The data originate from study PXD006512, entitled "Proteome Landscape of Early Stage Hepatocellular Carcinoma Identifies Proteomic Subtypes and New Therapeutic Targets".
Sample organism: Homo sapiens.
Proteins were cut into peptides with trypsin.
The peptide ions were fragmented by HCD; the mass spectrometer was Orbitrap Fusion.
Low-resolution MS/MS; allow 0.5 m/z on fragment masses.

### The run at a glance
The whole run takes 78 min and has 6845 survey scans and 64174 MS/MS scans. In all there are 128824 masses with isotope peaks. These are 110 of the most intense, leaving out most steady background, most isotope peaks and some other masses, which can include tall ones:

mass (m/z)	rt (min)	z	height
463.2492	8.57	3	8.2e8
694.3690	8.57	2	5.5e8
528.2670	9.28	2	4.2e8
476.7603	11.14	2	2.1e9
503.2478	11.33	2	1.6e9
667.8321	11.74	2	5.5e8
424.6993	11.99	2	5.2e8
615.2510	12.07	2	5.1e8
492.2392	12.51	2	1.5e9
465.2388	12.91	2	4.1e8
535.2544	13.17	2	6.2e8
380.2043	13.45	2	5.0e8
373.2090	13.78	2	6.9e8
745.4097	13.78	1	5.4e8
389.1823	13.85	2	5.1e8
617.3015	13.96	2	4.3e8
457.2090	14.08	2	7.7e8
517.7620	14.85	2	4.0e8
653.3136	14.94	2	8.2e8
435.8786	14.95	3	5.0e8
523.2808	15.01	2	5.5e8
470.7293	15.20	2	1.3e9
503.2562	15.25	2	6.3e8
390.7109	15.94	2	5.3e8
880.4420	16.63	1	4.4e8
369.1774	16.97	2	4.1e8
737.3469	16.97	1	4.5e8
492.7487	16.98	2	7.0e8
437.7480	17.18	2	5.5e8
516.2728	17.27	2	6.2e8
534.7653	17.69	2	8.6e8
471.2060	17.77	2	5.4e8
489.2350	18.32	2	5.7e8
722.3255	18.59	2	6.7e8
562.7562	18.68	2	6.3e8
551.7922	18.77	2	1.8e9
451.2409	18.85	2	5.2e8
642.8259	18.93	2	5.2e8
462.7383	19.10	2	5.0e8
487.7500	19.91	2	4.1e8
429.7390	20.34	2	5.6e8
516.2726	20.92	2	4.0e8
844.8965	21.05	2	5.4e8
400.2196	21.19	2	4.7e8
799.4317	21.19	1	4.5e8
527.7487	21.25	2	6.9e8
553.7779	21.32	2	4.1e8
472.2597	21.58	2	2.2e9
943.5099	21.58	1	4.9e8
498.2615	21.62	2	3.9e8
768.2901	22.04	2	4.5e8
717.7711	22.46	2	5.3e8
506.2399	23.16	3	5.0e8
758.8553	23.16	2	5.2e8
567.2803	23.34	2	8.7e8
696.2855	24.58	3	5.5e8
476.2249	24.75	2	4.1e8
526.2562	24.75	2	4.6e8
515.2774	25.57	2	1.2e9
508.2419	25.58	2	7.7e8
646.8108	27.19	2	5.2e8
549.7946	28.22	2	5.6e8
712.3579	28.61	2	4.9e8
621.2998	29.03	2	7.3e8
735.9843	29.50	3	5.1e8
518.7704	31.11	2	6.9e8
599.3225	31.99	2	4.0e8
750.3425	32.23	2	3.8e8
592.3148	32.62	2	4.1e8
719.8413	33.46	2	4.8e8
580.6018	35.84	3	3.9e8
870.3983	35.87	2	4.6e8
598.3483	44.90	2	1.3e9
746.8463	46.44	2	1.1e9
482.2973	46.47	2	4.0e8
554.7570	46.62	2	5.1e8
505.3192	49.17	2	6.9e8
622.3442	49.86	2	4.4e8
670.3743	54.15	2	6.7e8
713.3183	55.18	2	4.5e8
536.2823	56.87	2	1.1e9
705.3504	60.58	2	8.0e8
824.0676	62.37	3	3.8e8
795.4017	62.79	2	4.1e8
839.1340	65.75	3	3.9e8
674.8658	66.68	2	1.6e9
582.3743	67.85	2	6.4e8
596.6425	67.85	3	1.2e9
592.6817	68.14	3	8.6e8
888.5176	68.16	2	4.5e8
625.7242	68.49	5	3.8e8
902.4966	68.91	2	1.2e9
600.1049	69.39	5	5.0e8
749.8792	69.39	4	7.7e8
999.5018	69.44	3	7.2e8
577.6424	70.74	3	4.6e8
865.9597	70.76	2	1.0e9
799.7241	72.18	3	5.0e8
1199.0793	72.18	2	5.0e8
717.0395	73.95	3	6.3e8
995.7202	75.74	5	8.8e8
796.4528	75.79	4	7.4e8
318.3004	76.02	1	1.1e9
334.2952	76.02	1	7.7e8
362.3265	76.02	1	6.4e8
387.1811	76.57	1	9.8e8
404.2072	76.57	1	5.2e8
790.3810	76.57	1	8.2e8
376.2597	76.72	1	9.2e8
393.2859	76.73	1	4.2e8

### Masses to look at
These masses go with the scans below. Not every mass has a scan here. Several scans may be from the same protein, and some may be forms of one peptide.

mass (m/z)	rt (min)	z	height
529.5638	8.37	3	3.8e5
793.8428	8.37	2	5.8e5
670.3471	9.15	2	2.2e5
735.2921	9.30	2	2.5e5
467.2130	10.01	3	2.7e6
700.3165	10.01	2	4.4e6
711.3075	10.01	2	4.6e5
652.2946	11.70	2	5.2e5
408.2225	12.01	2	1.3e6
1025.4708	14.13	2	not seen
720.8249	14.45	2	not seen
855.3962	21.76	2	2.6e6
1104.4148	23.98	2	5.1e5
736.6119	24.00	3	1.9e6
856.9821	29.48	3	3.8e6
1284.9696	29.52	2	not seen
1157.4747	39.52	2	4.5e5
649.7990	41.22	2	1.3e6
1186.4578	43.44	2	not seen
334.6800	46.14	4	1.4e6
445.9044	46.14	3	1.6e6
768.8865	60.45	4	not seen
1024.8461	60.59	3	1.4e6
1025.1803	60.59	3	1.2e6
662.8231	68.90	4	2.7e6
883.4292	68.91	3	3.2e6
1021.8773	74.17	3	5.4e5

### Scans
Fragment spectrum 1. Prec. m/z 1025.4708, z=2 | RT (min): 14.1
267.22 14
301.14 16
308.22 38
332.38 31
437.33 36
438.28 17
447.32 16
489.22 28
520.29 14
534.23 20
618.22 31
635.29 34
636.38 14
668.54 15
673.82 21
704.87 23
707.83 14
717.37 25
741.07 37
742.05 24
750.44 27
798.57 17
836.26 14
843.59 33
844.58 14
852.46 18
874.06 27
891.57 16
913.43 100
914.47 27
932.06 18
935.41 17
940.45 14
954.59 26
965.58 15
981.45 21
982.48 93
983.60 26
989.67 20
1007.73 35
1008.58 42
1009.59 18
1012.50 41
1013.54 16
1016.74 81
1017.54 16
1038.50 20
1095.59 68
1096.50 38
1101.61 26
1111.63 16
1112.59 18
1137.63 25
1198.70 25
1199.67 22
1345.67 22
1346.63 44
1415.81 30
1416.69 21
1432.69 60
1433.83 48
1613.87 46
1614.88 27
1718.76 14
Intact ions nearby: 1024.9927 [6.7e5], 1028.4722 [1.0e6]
Top candidate: STDGQEPHSVVYDTSN(deam)GKK (firm)
Identified fragments: y3 at 332.38, y4 at 447.32, b5 at 489.22, y5 at 534.23, b6 at 618.22, y6 at 635.29, y6 isotope at 636.38, y12++ at 668.54, y7 at 750.44, b8 at 852.46, y16++ at 874.06, y8 at 913.43, y8 isotope at 914.47, y9 at 1012.50, y9 isotope at 1013.54, p-H2O++ at 1016.74, b10 at 1038.50, y10 at 1111.63, b11 at 1137.63, y11 at 1198.70, y11 isotope at 1199.67, y13 at 1432.69, y13 isotope at 1433.83, b16 at 1718.76

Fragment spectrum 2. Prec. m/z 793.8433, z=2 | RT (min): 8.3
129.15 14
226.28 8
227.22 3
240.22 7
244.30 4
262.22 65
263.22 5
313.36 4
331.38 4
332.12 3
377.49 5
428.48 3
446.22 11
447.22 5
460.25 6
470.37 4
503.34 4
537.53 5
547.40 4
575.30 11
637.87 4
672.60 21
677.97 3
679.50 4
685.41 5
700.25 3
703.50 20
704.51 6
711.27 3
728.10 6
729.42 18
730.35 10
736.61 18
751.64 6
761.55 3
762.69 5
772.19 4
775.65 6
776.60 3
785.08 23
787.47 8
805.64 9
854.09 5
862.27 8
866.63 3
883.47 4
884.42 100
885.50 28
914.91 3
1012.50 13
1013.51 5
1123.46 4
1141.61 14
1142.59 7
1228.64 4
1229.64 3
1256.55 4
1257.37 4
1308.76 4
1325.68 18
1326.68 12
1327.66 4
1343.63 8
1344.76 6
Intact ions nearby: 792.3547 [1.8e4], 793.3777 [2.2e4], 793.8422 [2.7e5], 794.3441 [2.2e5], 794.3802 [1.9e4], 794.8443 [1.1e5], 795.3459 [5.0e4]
Top candidate: DKSDEKPSYC(cam)N(deam)SR (firm)
Identified fragments: b2-H2O at 226.28, y2 at 262.22, b3-H2O at 313.36, b4 at 446.22, a5 at 547.40, b5 at 575.30, y11++ at 672.60, b6-H2O at 685.41, y5 at 700.25, b6 at 703.50, b6 isotope at 704.51, y12++ at 736.61, p-H2O++ at 785.08, y6 at 787.47, y7 at 884.42, y7 isotope at 885.50, y8 at 1012.50, y8 isotope at 1013.51, y9-H2O at 1123.46, y9 at 1141.61, y9 isotope at 1142.59, y10 at 1256.55, b11 at 1325.68, b11 isotope at 1326.68, y11 at 1343.63, y11 isotope at 1344.76

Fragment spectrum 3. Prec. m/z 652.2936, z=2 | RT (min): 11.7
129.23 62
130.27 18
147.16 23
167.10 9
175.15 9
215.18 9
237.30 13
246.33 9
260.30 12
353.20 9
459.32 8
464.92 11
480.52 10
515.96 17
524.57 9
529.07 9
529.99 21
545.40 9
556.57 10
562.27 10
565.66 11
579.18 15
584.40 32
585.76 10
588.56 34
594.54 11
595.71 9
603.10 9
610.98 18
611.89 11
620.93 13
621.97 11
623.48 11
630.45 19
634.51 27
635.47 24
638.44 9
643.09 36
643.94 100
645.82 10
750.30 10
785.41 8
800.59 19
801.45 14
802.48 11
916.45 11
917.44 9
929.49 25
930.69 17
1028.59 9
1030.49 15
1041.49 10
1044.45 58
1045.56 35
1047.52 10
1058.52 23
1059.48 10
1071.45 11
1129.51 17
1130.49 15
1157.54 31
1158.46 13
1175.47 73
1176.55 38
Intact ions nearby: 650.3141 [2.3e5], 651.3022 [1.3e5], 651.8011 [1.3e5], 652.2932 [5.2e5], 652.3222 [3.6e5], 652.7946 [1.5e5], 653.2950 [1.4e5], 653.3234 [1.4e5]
Top candidate: KMDETDASSAVK and a sodium ion in place of a proton (+21.982 Da), position not fixed by the fragments (good)
Identified fragments: y1-H2O at 129.23, y1 at 147.16, y2 at 246.33, b2 at 260.30, y6 at 562.27, y11++ at 588.56, p-H2O++ at 643.09, y8 at 800.59, y9 at 929.49, y9 isotope at 930.69, b10-NH3 at 1041.49, y10 at 1044.45, y10 isotope at 1045.56, b10 at 1058.52, b10 isotope at 1059.48, b11 at 1157.54, b11 isotope at 1158.46, y11 at 1175.47, y11 isotope at 1176.55

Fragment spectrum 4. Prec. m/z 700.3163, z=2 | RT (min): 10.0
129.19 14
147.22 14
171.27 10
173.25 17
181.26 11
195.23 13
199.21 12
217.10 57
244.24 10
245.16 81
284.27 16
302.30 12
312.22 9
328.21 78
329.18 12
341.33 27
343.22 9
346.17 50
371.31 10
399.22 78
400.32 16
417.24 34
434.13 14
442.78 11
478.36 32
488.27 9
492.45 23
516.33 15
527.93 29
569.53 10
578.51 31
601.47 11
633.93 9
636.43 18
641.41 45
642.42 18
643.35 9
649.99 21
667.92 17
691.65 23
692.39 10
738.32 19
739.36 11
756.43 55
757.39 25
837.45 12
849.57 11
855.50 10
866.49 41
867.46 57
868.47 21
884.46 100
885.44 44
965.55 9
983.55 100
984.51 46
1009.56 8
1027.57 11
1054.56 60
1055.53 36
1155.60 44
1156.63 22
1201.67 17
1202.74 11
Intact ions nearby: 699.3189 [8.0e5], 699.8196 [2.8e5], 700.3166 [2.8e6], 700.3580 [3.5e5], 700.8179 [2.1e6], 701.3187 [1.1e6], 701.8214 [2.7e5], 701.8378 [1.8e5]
Top candidate: DETAVQDYHGHK (firm)
Identified fragments: y1-H2O at 129.19, y1 at 147.22, a2 at 217.10, b2 at 245.16, y2 at 284.27, b3-H2O at 328.21, y3 at 341.33, b3 at 346.17, b4-H2O at 399.22, b4-H2O isotope at 400.32, b4 at 417.24, y7++ at 442.78, y4 at 478.36, a5 at 488.27, y8++ at 492.45, b5 at 516.33, y9++ at 527.93, y10++ at 578.51, y5 at 641.41, y5 isotope at 642.42, p-H2O++ at 691.65, y6 at 756.43, y6 isotope at 757.39, y7-NH3 at 867.46, y7-NH3 isotope at 868.47, y7 at 884.46, y7 isotope at 885.44, y8-H2O at 965.55, y8 at 983.55, y8 isotope at 984.51, y9 at 1054.56, y9 isotope at 1055.53, y10 at 1155.60, y10 isotope at 1156.63

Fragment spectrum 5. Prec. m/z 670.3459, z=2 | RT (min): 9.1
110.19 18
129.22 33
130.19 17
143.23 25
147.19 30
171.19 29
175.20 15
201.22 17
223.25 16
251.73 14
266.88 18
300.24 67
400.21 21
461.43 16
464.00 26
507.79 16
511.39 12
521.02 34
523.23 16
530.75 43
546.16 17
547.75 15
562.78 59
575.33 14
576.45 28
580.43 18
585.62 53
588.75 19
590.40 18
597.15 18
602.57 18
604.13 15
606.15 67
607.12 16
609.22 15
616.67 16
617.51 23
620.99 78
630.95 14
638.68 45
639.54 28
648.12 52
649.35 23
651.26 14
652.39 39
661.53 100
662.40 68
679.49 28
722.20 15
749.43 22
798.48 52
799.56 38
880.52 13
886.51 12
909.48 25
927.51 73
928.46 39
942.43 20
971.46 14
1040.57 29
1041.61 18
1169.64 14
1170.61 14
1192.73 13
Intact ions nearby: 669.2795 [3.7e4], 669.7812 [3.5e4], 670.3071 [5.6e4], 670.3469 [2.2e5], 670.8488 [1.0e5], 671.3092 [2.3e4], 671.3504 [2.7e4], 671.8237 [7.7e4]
Top candidate: VAEIEHAEK(cam)EK (fair)
Identified fragments: imm(H) at 110.19, y1-H2O at 129.22, a2 at 143.23, y1 at 147.19, b2 at 171.19, b3 at 300.24, y3 at 461.43, y8++ at 521.02, y9++ at 585.62, y4 at 590.40, y10++ at 620.99, b6 at 679.49, y6 at 798.48, y7-H2O at 909.48, y7 at 927.51, y7 isotope at 928.46, y8 at 1040.57, y8 isotope at 1041.61, y9 at 1169.64

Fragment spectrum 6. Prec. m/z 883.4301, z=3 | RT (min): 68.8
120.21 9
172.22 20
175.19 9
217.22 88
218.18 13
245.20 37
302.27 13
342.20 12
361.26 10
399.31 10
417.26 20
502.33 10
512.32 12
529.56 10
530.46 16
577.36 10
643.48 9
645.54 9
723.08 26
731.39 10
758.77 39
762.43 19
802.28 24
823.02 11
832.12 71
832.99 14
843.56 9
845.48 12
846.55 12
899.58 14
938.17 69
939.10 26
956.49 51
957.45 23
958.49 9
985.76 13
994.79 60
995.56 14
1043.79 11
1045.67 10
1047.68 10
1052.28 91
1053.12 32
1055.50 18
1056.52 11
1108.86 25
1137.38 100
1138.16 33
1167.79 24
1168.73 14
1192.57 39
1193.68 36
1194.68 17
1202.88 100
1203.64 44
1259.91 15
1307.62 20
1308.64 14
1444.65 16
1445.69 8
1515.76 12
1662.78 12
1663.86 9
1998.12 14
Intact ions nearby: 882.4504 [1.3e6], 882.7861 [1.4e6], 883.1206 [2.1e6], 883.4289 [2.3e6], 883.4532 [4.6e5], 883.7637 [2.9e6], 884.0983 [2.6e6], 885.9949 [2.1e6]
Top candidate: MLMGLDLLVFAHDHVGHGQSEGER (firm)
Identified fragments: imm(F) at 120.21, y1 at 175.19, a2 at 217.22, b2 at 245.20, y3 at 361.26, y5 at 577.36, y12-H2O++ at 645.54, y13++ at 723.08, y21+++ or y14++ at 758.77, y7 at 762.43, y22+++ at 802.28, y15-H2O++ at 823.02, y15++ at 832.12, y8 at 899.58, y17++ at 938.17, y9 at 956.49, y9 isotope at 957.45, y18-H2O++ at 985.76, y18++ at 994.79, y19++ at 1052.28, y10 at 1055.50, y10 isotope at 1056.52, y20++ at 1108.86, y21++ at 1137.38, y11 at 1192.57, y11 isotope at 1193.68, y22++ at 1202.88, y12 at 1307.62, y12 isotope at 1308.64, y13 at 1444.65, y13 isotope at 1445.69, y14 at 1515.76, y15 at 1662.78, y15 isotope at 1663.86

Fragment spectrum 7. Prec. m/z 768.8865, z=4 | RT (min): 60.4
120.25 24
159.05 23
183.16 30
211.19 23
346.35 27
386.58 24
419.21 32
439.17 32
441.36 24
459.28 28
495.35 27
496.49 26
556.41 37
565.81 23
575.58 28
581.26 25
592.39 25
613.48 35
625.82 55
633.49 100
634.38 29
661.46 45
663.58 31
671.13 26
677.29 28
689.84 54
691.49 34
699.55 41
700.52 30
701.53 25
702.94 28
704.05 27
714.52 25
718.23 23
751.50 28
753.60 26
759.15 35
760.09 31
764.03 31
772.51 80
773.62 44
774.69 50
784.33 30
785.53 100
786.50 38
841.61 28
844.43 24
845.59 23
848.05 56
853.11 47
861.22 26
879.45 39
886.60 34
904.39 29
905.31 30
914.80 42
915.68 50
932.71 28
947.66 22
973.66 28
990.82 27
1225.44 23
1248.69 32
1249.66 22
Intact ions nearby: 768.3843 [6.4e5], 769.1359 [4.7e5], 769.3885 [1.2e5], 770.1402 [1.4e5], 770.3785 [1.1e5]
Top candidate: NRPSHVWLC(cam)DLPAASLNDQLPQHTFR (good)
Identified fragments: imm(F) at 120.25, imm(W) at 159.05, b6++ at 346.35, b7++ at 439.17, y15+++ at 565.81, b5 at 592.39, b10++ at 633.49, b11++ at 689.84, b6 at 691.49, y13++ at 764.03, y6 at 785.53, y6 isotope at 786.50, y15++ at 848.05, b15++ at 853.11, y16++ at 904.39

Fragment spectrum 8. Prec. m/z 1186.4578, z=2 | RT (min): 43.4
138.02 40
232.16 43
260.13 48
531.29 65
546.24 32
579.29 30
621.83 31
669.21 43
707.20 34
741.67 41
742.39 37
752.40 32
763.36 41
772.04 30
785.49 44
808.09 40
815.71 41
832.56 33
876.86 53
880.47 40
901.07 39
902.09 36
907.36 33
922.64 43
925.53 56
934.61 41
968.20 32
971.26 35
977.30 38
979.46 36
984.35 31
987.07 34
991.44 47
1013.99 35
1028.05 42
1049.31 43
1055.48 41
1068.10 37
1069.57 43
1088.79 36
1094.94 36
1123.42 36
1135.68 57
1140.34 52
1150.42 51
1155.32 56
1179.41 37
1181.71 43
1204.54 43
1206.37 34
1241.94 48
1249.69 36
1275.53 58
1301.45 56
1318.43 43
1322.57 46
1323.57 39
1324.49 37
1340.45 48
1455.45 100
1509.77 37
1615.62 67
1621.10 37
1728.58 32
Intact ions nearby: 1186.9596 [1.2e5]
Top candidate: C(cam)VAEALLC(cam)N(deam)GQDDC(cam)GDSSDER (fair)
Identified fragments: a2 at 232.16, b2 at 260.13, b5 at 531.29, y8 at 925.53, y10 at 1155.32, y12 at 1340.45, y13 at 1455.45, y14 at 1615.62, y15 at 1728.58

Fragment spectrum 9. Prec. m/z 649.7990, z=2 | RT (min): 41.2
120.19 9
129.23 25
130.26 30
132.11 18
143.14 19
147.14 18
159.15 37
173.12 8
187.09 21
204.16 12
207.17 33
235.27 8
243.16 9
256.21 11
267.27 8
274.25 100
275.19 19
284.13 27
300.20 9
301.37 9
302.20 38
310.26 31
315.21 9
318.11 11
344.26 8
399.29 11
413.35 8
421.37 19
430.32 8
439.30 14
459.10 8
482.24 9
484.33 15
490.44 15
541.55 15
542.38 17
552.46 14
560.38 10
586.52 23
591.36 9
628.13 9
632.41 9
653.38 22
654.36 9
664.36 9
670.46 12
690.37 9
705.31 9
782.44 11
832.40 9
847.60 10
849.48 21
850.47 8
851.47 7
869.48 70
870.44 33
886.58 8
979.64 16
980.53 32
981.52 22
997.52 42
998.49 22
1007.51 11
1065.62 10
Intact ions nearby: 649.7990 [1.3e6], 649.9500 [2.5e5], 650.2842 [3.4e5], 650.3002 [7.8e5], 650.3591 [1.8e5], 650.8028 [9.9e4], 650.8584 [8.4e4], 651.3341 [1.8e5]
Top candidate: DWQSETIEYK (firm)
Identified fragments: y1-H2O at 129.23, y1 at 147.14, imm(W) at 159.15, a2 at 274.25, b2-H2O at 284.13, b2 at 302.20, y2 at 310.26, b3-NH3 at 413.35, b3 at 430.32, y3 at 439.30, y4 at 552.46, y5 at 653.38, y5 isotope at 654.36, y6 at 782.44, a7 at 832.40, y7 at 869.48, y7 isotope at 870.44, y8-NH3 at 980.53, y8-NH3 isotope at 981.52, y8 at 997.52, y8 isotope at 998.49

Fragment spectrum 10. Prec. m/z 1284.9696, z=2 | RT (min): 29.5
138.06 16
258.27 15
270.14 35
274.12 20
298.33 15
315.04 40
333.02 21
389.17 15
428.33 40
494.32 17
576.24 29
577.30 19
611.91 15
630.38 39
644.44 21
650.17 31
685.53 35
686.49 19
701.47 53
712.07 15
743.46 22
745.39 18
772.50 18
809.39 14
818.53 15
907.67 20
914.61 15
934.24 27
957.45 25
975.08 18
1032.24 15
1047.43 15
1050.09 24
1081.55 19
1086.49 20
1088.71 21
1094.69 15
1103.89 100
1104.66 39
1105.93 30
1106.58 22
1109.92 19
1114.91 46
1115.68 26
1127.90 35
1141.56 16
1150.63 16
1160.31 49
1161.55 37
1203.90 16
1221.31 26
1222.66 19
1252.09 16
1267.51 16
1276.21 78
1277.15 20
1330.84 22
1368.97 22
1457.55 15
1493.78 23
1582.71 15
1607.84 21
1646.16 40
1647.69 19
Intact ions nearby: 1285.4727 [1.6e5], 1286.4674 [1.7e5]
Top candidate: QWLC(cam)DGSDDC(cam)GDGSDEAAHC(cam)EGK (firm)
Identified fragments: b2-NH3 at 298.33, b2 at 315.04, b3 at 428.33, y5 at 630.38, b5-H2O at 685.53, y6 at 701.47, b6-NH3 at 743.46, y7 at 772.50, y18++ or a8 at 934.24, y10-NH3 at 1086.49, y21++ at 1127.90, y11 at 1160.31, y22++ at 1221.31, p-H2O++ at 1276.21, y15 at 1607.84

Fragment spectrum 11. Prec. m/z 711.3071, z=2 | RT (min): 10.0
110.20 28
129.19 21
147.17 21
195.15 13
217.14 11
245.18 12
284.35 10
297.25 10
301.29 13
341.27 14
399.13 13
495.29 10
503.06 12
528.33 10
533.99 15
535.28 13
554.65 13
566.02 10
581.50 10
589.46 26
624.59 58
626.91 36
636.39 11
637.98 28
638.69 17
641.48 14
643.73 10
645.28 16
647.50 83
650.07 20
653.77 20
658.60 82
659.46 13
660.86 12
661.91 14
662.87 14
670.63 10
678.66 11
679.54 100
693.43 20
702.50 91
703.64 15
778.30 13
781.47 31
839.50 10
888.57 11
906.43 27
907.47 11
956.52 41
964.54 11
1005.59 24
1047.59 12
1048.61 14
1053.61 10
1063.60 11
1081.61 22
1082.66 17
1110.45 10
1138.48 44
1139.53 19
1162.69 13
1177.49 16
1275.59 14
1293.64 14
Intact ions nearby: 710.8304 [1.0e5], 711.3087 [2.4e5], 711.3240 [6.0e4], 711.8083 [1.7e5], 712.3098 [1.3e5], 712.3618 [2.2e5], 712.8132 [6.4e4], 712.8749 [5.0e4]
Against scan 4, this peptide measures about 21.98 Da heavier. Shared peaks include that scan's b2, y1, y2, y3 and y5. Moved by the same mass, divided by the ion's charge: that scan's y6 to 778.30, y7 to 906.43, y8 to 1005.59, y10 to 1177.49, y10++ to 589.46.
Top candidate: DETAVQDYHGHK + a sodium ion in place of a proton (+21.982 Da) (site open) (good)
Identified fragments: imm(H) at 110.20, y1-H2O at 129.19, y1 at 147.17, a2 at 217.14, b2 at 245.18, y2 at 284.35, y3 at 341.27, b4-H2O at 399.13, y10++ at 589.46, y5 at 641.48, y11++ at 653.77, p-H2O++ at 702.50, y6 at 778.30, b7 at 781.47, y7 at 906.43, y7 isotope at 907.47, y8 at 1005.59, b9-H2O at 1063.60, b9 at 1081.61, b9 isotope at 1082.66, b10 at 1138.48, b10 isotope at 1139.53, y10 at 1177.49, b11 at 1275.59

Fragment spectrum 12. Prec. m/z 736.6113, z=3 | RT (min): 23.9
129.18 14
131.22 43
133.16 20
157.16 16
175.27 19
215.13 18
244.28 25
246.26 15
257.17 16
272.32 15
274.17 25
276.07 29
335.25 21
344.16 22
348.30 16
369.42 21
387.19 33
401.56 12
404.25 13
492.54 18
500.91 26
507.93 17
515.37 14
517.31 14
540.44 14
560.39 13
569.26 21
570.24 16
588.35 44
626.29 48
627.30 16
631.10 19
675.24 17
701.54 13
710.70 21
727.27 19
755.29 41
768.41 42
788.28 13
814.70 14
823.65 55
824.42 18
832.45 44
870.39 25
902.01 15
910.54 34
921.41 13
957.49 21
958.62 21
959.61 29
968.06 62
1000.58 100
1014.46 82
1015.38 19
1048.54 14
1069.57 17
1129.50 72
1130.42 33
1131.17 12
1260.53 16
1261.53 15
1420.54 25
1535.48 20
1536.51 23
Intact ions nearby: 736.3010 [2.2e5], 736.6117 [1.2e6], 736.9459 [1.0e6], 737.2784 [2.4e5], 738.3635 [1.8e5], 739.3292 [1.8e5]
Top candidate: LC(cam)N(deam)GVQDC(cam)MDGSDEGPHC(cam)R (firm)
Identified fragments: y1-H2O at 157.16, y1 at 175.27, a2 at 246.26, b2 at 274.17, y2 at 335.25, y9++ at 507.93, a5 at 517.31, b9++ at 540.44, y4 at 569.26, y15+++ at 588.35, y5 at 626.29, y5 isotope at 627.30, y11++ at 631.10, y12++ at 710.70, b13++ at 727.27, y6 at 755.29, y13++ at 768.41, b7 at 788.28, y14++ at 832.45, y7 at 870.39, y16++ at 910.54, y8 at 957.49, y17++ at 968.06, y9 at 1014.46, y9 isotope at 1015.38, y10 at 1129.50, y10 isotope at 1130.42, y11 at 1260.53, y11 isotope at 1261.53, y12 at 1420.54, y13 at 1535.48, y13 isotope at 1536.51

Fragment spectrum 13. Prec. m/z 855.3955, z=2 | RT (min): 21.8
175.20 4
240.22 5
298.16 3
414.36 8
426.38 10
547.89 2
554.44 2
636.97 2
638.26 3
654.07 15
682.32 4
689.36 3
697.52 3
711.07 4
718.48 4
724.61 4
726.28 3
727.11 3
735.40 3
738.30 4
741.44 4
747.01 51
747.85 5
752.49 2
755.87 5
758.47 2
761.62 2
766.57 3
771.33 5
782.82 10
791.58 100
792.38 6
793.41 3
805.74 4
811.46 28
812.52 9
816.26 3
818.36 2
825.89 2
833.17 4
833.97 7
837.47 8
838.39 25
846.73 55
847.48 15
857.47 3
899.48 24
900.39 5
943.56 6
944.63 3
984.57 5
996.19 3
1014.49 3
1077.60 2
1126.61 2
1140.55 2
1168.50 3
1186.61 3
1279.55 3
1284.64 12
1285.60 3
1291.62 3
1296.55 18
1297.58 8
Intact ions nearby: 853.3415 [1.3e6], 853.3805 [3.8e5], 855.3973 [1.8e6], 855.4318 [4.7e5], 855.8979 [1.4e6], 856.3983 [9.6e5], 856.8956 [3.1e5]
Top candidate: GTVRPANDFNPDADAK, carrying a sodium ion in place of a proton (+21.982 Da) at an undetermined site (good)
Identified fragments: b3-H2O at 240.22, b4 at 414.36, y4 at 426.38, a6 at 554.44, y6 at 638.26, y7-NH3 at 735.40, b14++ at 747.01, y7 at 752.49, b15++ at 782.82, b8 at 811.46, b8 isotope at 812.52, p-H2O++ at 846.73, y8 at 899.48, y8 isotope at 900.39, y9 at 1014.49, y12-NH3 at 1279.55, b12 at 1284.64, b12 isotope at 1285.60, y12 at 1296.55, y12 isotope at 1297.58

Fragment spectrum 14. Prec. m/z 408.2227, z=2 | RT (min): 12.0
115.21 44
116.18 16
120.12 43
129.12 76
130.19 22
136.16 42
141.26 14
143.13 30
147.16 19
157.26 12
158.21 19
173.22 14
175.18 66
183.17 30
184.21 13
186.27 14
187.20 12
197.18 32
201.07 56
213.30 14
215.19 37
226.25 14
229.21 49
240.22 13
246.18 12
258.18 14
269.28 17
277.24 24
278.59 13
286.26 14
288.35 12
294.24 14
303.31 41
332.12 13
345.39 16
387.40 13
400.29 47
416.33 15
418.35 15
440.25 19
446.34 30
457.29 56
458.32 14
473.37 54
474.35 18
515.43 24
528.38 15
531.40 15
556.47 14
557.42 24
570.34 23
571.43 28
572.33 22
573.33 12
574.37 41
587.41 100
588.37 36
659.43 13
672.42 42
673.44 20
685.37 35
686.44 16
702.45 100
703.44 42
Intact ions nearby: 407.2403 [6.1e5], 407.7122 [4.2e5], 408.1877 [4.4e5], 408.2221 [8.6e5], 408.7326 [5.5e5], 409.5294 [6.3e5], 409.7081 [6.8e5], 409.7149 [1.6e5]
Top candidate: NNGNGLVK (firm)
Identified fragments: y1-H2O at 129.12, y1 at 147.16, a2 at 201.07, b2 at 229.21, y2 at 246.18, a3 at 258.18, b3-NH3 at 269.28, b3 at 286.26, b4 at 400.29, y4 at 416.33, b5-NH3 at 440.25, b5 at 457.29, b5 isotope at 458.32, b6 at 570.34, y6 at 587.41, y6 isotope at 588.37

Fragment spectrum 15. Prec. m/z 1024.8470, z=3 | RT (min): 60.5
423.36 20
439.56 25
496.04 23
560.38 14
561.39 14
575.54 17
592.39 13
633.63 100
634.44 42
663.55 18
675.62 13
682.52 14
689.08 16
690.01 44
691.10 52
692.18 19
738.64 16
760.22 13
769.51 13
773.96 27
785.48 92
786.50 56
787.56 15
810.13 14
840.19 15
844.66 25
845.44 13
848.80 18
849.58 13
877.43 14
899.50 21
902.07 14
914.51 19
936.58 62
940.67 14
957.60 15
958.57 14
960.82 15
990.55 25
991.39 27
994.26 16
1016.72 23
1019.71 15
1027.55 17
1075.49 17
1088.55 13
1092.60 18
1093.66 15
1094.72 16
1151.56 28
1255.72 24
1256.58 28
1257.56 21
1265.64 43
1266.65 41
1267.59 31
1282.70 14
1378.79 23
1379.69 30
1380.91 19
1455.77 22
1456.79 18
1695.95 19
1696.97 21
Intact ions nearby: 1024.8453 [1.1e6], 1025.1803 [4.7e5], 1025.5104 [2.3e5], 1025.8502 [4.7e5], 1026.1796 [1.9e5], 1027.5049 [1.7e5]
Same neutral mass as scan 7, at another charge and at about the same time. Shared peaks include that scan's b5, b7++, b10++, b11++ and y6.
Top candidate: NRPSHVWLC(cam)DLPAASLNDQLPQHTFR (firm)
Identified fragments: y3 at 423.36, b7++ at 439.56, b8++ at 496.04, y4 at 560.38, b5 at 592.39, b10++ at 633.63, b11++ at 690.01, b12++ at 738.64, b13++ at 773.96, y6 at 785.48, y6 isotope at 786.50, b7 at 877.43, b17-H2O++ at 957.60, b8 at 990.55, y10 at 1255.72, b10 at 1265.64, b10 isotope at 1266.65, b11 at 1378.79, y12 at 1455.77, y12 isotope at 1456.79

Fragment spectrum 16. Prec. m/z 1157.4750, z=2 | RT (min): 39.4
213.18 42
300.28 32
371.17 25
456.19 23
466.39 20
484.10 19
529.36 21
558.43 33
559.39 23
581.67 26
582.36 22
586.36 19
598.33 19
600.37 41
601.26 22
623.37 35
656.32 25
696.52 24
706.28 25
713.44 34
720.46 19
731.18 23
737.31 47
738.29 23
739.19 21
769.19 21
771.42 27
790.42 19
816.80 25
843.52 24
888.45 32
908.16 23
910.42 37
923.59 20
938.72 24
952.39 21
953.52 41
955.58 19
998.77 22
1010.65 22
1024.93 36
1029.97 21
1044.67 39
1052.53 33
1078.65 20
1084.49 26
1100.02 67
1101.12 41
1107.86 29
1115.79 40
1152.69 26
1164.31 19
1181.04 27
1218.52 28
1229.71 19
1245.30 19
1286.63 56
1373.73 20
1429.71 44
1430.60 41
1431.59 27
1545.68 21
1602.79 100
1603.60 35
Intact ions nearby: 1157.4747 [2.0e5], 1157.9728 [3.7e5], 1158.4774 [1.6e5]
Top candidate: NDPDSALGNGSGEFSQN(deam)SMEEK (tentative); NDPDSALGNGSGEFSQ(deam)NSMEEK (tentative)
The fragments leave the site open.
Identified fragments (top candidate): b2-NH3 at 213.18, b5 at 529.36, b6-H2O at 582.36, b6 at 600.37, y5 at 623.37, b7-NH3 at 696.52, b7 at 713.44, y6-H2O at 720.46, b10-H2O at 923.59, y8 at 953.52, y10 at 1229.71, y11 at 1286.63, y12 at 1373.73

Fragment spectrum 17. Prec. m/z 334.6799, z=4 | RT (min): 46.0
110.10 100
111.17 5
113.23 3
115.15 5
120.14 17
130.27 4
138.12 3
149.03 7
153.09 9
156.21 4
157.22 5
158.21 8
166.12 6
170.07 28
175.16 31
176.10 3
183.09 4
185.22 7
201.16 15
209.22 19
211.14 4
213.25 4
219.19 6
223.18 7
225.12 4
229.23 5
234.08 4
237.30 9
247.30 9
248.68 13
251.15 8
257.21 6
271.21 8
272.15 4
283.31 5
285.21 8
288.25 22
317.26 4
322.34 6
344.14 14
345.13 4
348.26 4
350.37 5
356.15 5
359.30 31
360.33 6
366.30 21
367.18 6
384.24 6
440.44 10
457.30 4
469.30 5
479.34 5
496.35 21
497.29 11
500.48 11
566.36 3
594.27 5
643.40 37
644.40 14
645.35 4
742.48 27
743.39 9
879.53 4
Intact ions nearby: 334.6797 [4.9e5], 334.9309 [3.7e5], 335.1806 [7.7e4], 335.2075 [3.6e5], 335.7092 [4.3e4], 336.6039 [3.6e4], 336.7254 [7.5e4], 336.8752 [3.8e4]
Top candidate: PMDLHVFHALR (firm)
Identified fragments: imm(H) at 110.10, imm(F) at 120.14, y1 at 175.16, a2 at 201.16, b2-H2O at 211.14, b2 at 229.23, y2-NH3 at 271.21, y2 at 288.25, y5++ at 322.34, b3 at 344.14, y3 at 359.30, y3 isotope at 360.33, y7++ at 440.44, b4 at 457.30, y4-NH3 at 479.34, y4 at 496.35, b5 at 594.27, y5 at 643.40, y5 isotope at 644.40, y6 at 742.48, y6 isotope at 743.39, y7 at 879.53

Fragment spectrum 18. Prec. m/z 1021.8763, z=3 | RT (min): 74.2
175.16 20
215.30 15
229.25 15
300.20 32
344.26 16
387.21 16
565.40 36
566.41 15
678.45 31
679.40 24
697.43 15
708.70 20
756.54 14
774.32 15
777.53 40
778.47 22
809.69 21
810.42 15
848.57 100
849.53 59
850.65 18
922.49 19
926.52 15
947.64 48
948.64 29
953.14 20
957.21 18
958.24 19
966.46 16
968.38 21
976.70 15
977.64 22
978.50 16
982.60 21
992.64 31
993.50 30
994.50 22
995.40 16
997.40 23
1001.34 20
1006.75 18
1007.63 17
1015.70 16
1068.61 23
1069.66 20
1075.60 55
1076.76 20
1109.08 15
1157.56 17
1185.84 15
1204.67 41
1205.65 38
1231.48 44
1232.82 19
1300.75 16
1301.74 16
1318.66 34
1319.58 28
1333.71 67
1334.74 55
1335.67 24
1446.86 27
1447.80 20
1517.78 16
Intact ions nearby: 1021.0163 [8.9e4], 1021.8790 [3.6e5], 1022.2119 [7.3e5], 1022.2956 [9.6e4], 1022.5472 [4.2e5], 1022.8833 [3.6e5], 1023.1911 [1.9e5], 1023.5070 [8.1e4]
Top candidate: LTELLK(cam)QGQYSPMAIEEQVAVIYAGVR (fair)
Identified fragments: y1 at 175.16, b2 at 215.30, b3 at 344.26, y5 at 565.40, y5 isotope at 566.41, y6 at 678.45, b12++ at 708.70, b13++ at 774.32, y7 at 777.53, y7 isotope at 778.47, b14++ at 809.69, y8 at 848.57, y8 isotope at 849.53, y9 at 947.64, y9 isotope at 948.64, b9 at 1068.61, b9 isotope at 1069.66, y10 at 1075.60, y10 isotope at 1076.76, y11 at 1204.67, y11 isotope at 1205.65, b11-H2O at 1300.75, b11 at 1318.66, b11 isotope at 1319.58, y12 at 1333.71, y12 isotope at 1334.74, y13 at 1446.86, y13 isotope at 1447.80, y14 at 1517.78

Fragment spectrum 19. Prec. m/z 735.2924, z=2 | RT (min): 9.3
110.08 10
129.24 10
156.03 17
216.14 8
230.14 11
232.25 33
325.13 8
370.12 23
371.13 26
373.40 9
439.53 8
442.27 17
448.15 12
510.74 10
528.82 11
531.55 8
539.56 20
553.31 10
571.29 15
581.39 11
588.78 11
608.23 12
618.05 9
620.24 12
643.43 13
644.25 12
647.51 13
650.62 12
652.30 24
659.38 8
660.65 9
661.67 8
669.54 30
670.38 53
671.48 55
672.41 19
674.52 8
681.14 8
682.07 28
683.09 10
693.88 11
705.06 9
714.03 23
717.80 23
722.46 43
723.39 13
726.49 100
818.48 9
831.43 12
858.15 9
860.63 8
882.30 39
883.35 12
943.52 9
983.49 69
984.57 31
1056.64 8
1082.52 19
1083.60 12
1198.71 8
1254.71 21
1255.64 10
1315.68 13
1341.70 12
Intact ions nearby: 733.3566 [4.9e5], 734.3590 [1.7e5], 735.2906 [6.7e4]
Top candidate: QSGDVTC(cam)NC(cam)TDGR (firm)
Identified fragments: b2 at 216.14, y2 at 232.25, b4-NH3 at 371.13, b6-NH3 at 571.29, y5 at 608.23, y12++ at 671.48, y6 at 722.46, y6 isotope at 723.39, p-H2O++ at 726.49, y7 at 882.30, y7 isotope at 883.35, y8 at 983.49, y8 isotope at 984.57, y9 at 1082.52, y9 isotope at 1083.60, y11 at 1254.71, y11 isotope at 1255.64, y12 at 1341.70

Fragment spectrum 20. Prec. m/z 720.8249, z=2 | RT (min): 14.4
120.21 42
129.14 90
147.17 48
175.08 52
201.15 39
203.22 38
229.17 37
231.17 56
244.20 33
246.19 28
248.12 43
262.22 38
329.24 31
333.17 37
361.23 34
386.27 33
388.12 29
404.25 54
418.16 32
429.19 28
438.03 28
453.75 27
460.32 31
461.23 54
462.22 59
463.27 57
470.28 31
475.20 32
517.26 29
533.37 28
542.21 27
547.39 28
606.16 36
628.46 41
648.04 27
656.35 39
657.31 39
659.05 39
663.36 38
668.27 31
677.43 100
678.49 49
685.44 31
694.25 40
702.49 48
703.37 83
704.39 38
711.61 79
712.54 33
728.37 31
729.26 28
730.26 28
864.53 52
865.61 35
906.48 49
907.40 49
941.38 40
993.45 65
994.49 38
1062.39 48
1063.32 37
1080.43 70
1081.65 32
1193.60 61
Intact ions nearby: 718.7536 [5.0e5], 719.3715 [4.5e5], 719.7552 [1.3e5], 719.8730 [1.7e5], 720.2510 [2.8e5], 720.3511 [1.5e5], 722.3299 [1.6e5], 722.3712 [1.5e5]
Top candidate: SC(cam)LSSQDSVNTSR (firm)
Identified fragments: y1 at 175.08, b2 at 248.12, y2 at 262.22, a3 at 333.17, b3 at 361.23, y8++ at 453.75, b5-H2O at 517.26, y6 at 663.36, y12++ at 677.43, p-H2O++ at 711.61, y8 at 906.48, y9 at 993.45, y9 isotope at 994.49, y10 at 1080.43, y11 at 1193.60

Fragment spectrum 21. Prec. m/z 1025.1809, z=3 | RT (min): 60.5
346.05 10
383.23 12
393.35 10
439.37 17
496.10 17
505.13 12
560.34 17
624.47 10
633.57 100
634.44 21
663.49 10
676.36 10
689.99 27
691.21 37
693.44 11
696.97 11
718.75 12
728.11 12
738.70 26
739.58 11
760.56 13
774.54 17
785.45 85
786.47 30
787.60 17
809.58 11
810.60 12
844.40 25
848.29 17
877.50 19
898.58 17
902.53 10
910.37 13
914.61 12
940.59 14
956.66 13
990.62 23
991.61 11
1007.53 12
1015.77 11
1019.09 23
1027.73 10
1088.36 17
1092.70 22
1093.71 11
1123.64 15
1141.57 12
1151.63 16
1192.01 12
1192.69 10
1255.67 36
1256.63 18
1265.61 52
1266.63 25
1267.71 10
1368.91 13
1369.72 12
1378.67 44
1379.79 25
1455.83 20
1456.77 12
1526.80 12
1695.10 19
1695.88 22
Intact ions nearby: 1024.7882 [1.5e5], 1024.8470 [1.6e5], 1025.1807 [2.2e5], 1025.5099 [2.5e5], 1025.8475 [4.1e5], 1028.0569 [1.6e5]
Top candidate: NRPSHVWLC(cam)DLPAASLNDQLPQHTFR as its M+1 isotope (good)
Identified fragments: y6++ at 393.35, b7++ at 439.37, b8++ at 496.10, y4 at 560.34, b10++ at 633.57, b11++ at 689.99, b12++ at 738.70, y6 at 785.45, y6 isotope at 786.47, b14++ at 809.58, y15++ at 848.29, b7 at 877.50, y7 at 898.58, y23+++ at 902.53, b8 at 990.62, b8 isotope at 991.61, p-H2O+++ at 1019.09, b19++ at 1088.36, y9-H2O at 1123.64, y9 at 1141.57, y20++ at 1192.01, y10 at 1255.67, y10 isotope at 1256.63, b10 at 1265.61, b10 isotope at 1266.63, b11 at 1378.67, b11 isotope at 1379.79, y12 at 1455.83, y12 isotope at 1456.77, y13 at 1526.80

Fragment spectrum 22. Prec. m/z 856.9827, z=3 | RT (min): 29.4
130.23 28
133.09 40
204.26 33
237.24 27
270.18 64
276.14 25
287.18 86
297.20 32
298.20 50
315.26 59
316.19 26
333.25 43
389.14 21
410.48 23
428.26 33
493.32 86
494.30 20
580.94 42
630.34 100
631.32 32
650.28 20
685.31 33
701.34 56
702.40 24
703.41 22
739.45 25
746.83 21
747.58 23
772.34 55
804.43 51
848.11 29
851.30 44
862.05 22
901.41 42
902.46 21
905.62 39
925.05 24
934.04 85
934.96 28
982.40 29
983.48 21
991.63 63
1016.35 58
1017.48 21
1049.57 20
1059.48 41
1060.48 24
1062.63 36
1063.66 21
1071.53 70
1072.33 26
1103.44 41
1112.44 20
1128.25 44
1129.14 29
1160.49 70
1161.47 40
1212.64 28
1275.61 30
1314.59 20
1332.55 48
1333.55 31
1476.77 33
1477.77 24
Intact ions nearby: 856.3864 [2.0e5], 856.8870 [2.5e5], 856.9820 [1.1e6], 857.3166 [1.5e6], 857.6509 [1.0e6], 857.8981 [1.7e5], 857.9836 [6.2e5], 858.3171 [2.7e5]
Same neutral mass as scan 10, in a different charge state and at about the same time. The peaks in common include scan 10's b2, b3, y5, y6, y7, y11 and y21++.
Top candidate: QWLC(cam)DGSDDC(cam)GDGSDEAAHC(cam)EGK (firm)
Identified fragments: y2 at 204.26, a2 at 287.18, b2-H2O at 297.20, b2-NH3 at 298.20, b2 at 315.26, y3 at 333.25, b3 at 428.26, y4 at 493.32, y4 isotope at 494.30, y11++ at 580.94, y5 at 630.34, y5 isotope at 631.32, b5-H2O at 685.31, y6 at 701.34, y6 isotope at 702.40, y14++ at 746.83, y7 at 772.34, y15++ at 804.43, p-H2O+++ at 851.30, y16++ at 862.05, y8 at 901.41, y8 isotope at 902.46, y17++ at 905.62, y18-H2O++ at 925.05, y18++ at 934.04, y19-H2O++ at 982.40, y19++ at 991.63, y9 at 1016.35, y9 isotope at 1017.48, y20++ at 1071.53, y10 at 1103.44, y21++ at 1128.25, y11 at 1160.49, y11 isotope at 1161.47, y12 at 1275.61, y13 at 1332.55, y13 isotope at 1333.55

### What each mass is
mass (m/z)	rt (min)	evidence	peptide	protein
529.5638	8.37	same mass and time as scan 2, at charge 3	DKSDEKPSYC(cam)N(deam)SR	LRP1
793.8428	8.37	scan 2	DKSDEKPSYC(cam)N(deam)SR	LRP1
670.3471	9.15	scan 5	VAEIEHAEK(cam)EK (uncertain)	CCT2, if the peptide is right
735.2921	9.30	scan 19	QSGDVTC(cam)NC(cam)TDGR	LRP1
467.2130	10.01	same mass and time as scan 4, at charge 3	DETAVQDYHGHK	PREP
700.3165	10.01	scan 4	DETAVQDYHGHK	PREP
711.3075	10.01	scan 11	DETAVQDYHGHK with a sodium ion in place of a proton (+21.982 Da) (unlocalised)	PREP
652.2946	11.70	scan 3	KMDETDASSAVK plus a sodium ion in place of a proton (+21.982 Da), site not determined	TARDBP
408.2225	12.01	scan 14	NNGNGLVK	RBM12
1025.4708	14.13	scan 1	STDGQEPHSVVYDTSN(deam)GKK	COBLL1
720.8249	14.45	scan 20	SC(cam)LSSQDSVNTSR	COBLL1
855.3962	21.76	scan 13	GTVRPANDFNPDADAK, carrying a sodium ion in place of a proton (+21.982 Da) at an undetermined site	ANXA6
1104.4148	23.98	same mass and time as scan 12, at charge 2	LC(cam)N(deam)GVQDC(cam)MDGSDEGPHC(cam)R	LRP1
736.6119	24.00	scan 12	LC(cam)N(deam)GVQDC(cam)MDGSDEGPHC(cam)R	LRP1
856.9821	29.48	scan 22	QWLC(cam)DGSDDC(cam)GDGSDEAAHC(cam)EGK	LRP1
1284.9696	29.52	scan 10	QWLC(cam)DGSDDC(cam)GDGSDEAAHC(cam)EGK	LRP1
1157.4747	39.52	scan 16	NDPDSALGNGSGEFSQN(deam)SMEEK (site uncertain)	COBLL1
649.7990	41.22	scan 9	DWQSETIEYK	COBLL1
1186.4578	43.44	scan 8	C(cam)VAEALLC(cam)N(deam)GQDDC(cam)GDSSDER (uncertain)	LRP1, if the peptide is right
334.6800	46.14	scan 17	PMDLHVFHALR	LRP1
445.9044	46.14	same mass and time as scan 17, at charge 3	PMDLHVFHALR	LRP1
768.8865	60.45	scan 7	NRPSHVWLC(cam)DLPAASLNDQLPQHTFR	RABGGTA
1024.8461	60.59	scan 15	NRPSHVWLC(cam)DLPAASLNDQLPQHTFR	RABGGTA
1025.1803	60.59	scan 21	NRPSHVWLC(cam)DLPAASLNDQLPQHTFR as its M+1 isotope	RABGGTA
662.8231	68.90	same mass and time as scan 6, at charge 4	MLMGLDLLVFAHDHVGHGQSEGER	MGLL
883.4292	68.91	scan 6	MLMGLDLLVFAHDHVGHGQSEGER	MGLL
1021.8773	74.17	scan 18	LTELLK(cam)QGQYSPMAIEEQVAVIYAGVR (uncertain)	ATP5F1A, if the peptide is right

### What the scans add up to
- Scans 1, 9, 16 and 20: 4 peptides of Cordon-bleu protein-like 1 (COBLL1, Q53SF7). These scans cover residues 457-478, 483-501, 643-655 and 747-756 of its 1128 residues.
- Scans 2, 10, 12, 17, 19 and 22: 5 peptides of Prolow-density lipoprotein receptor-related protein 1 (LRP1, Q07954). These scans cover residues 91-109, 2552-2564, 2750-2772, 3275-3285 and 4357-4369 of its 4544 residues. Scan 8 may belong here too.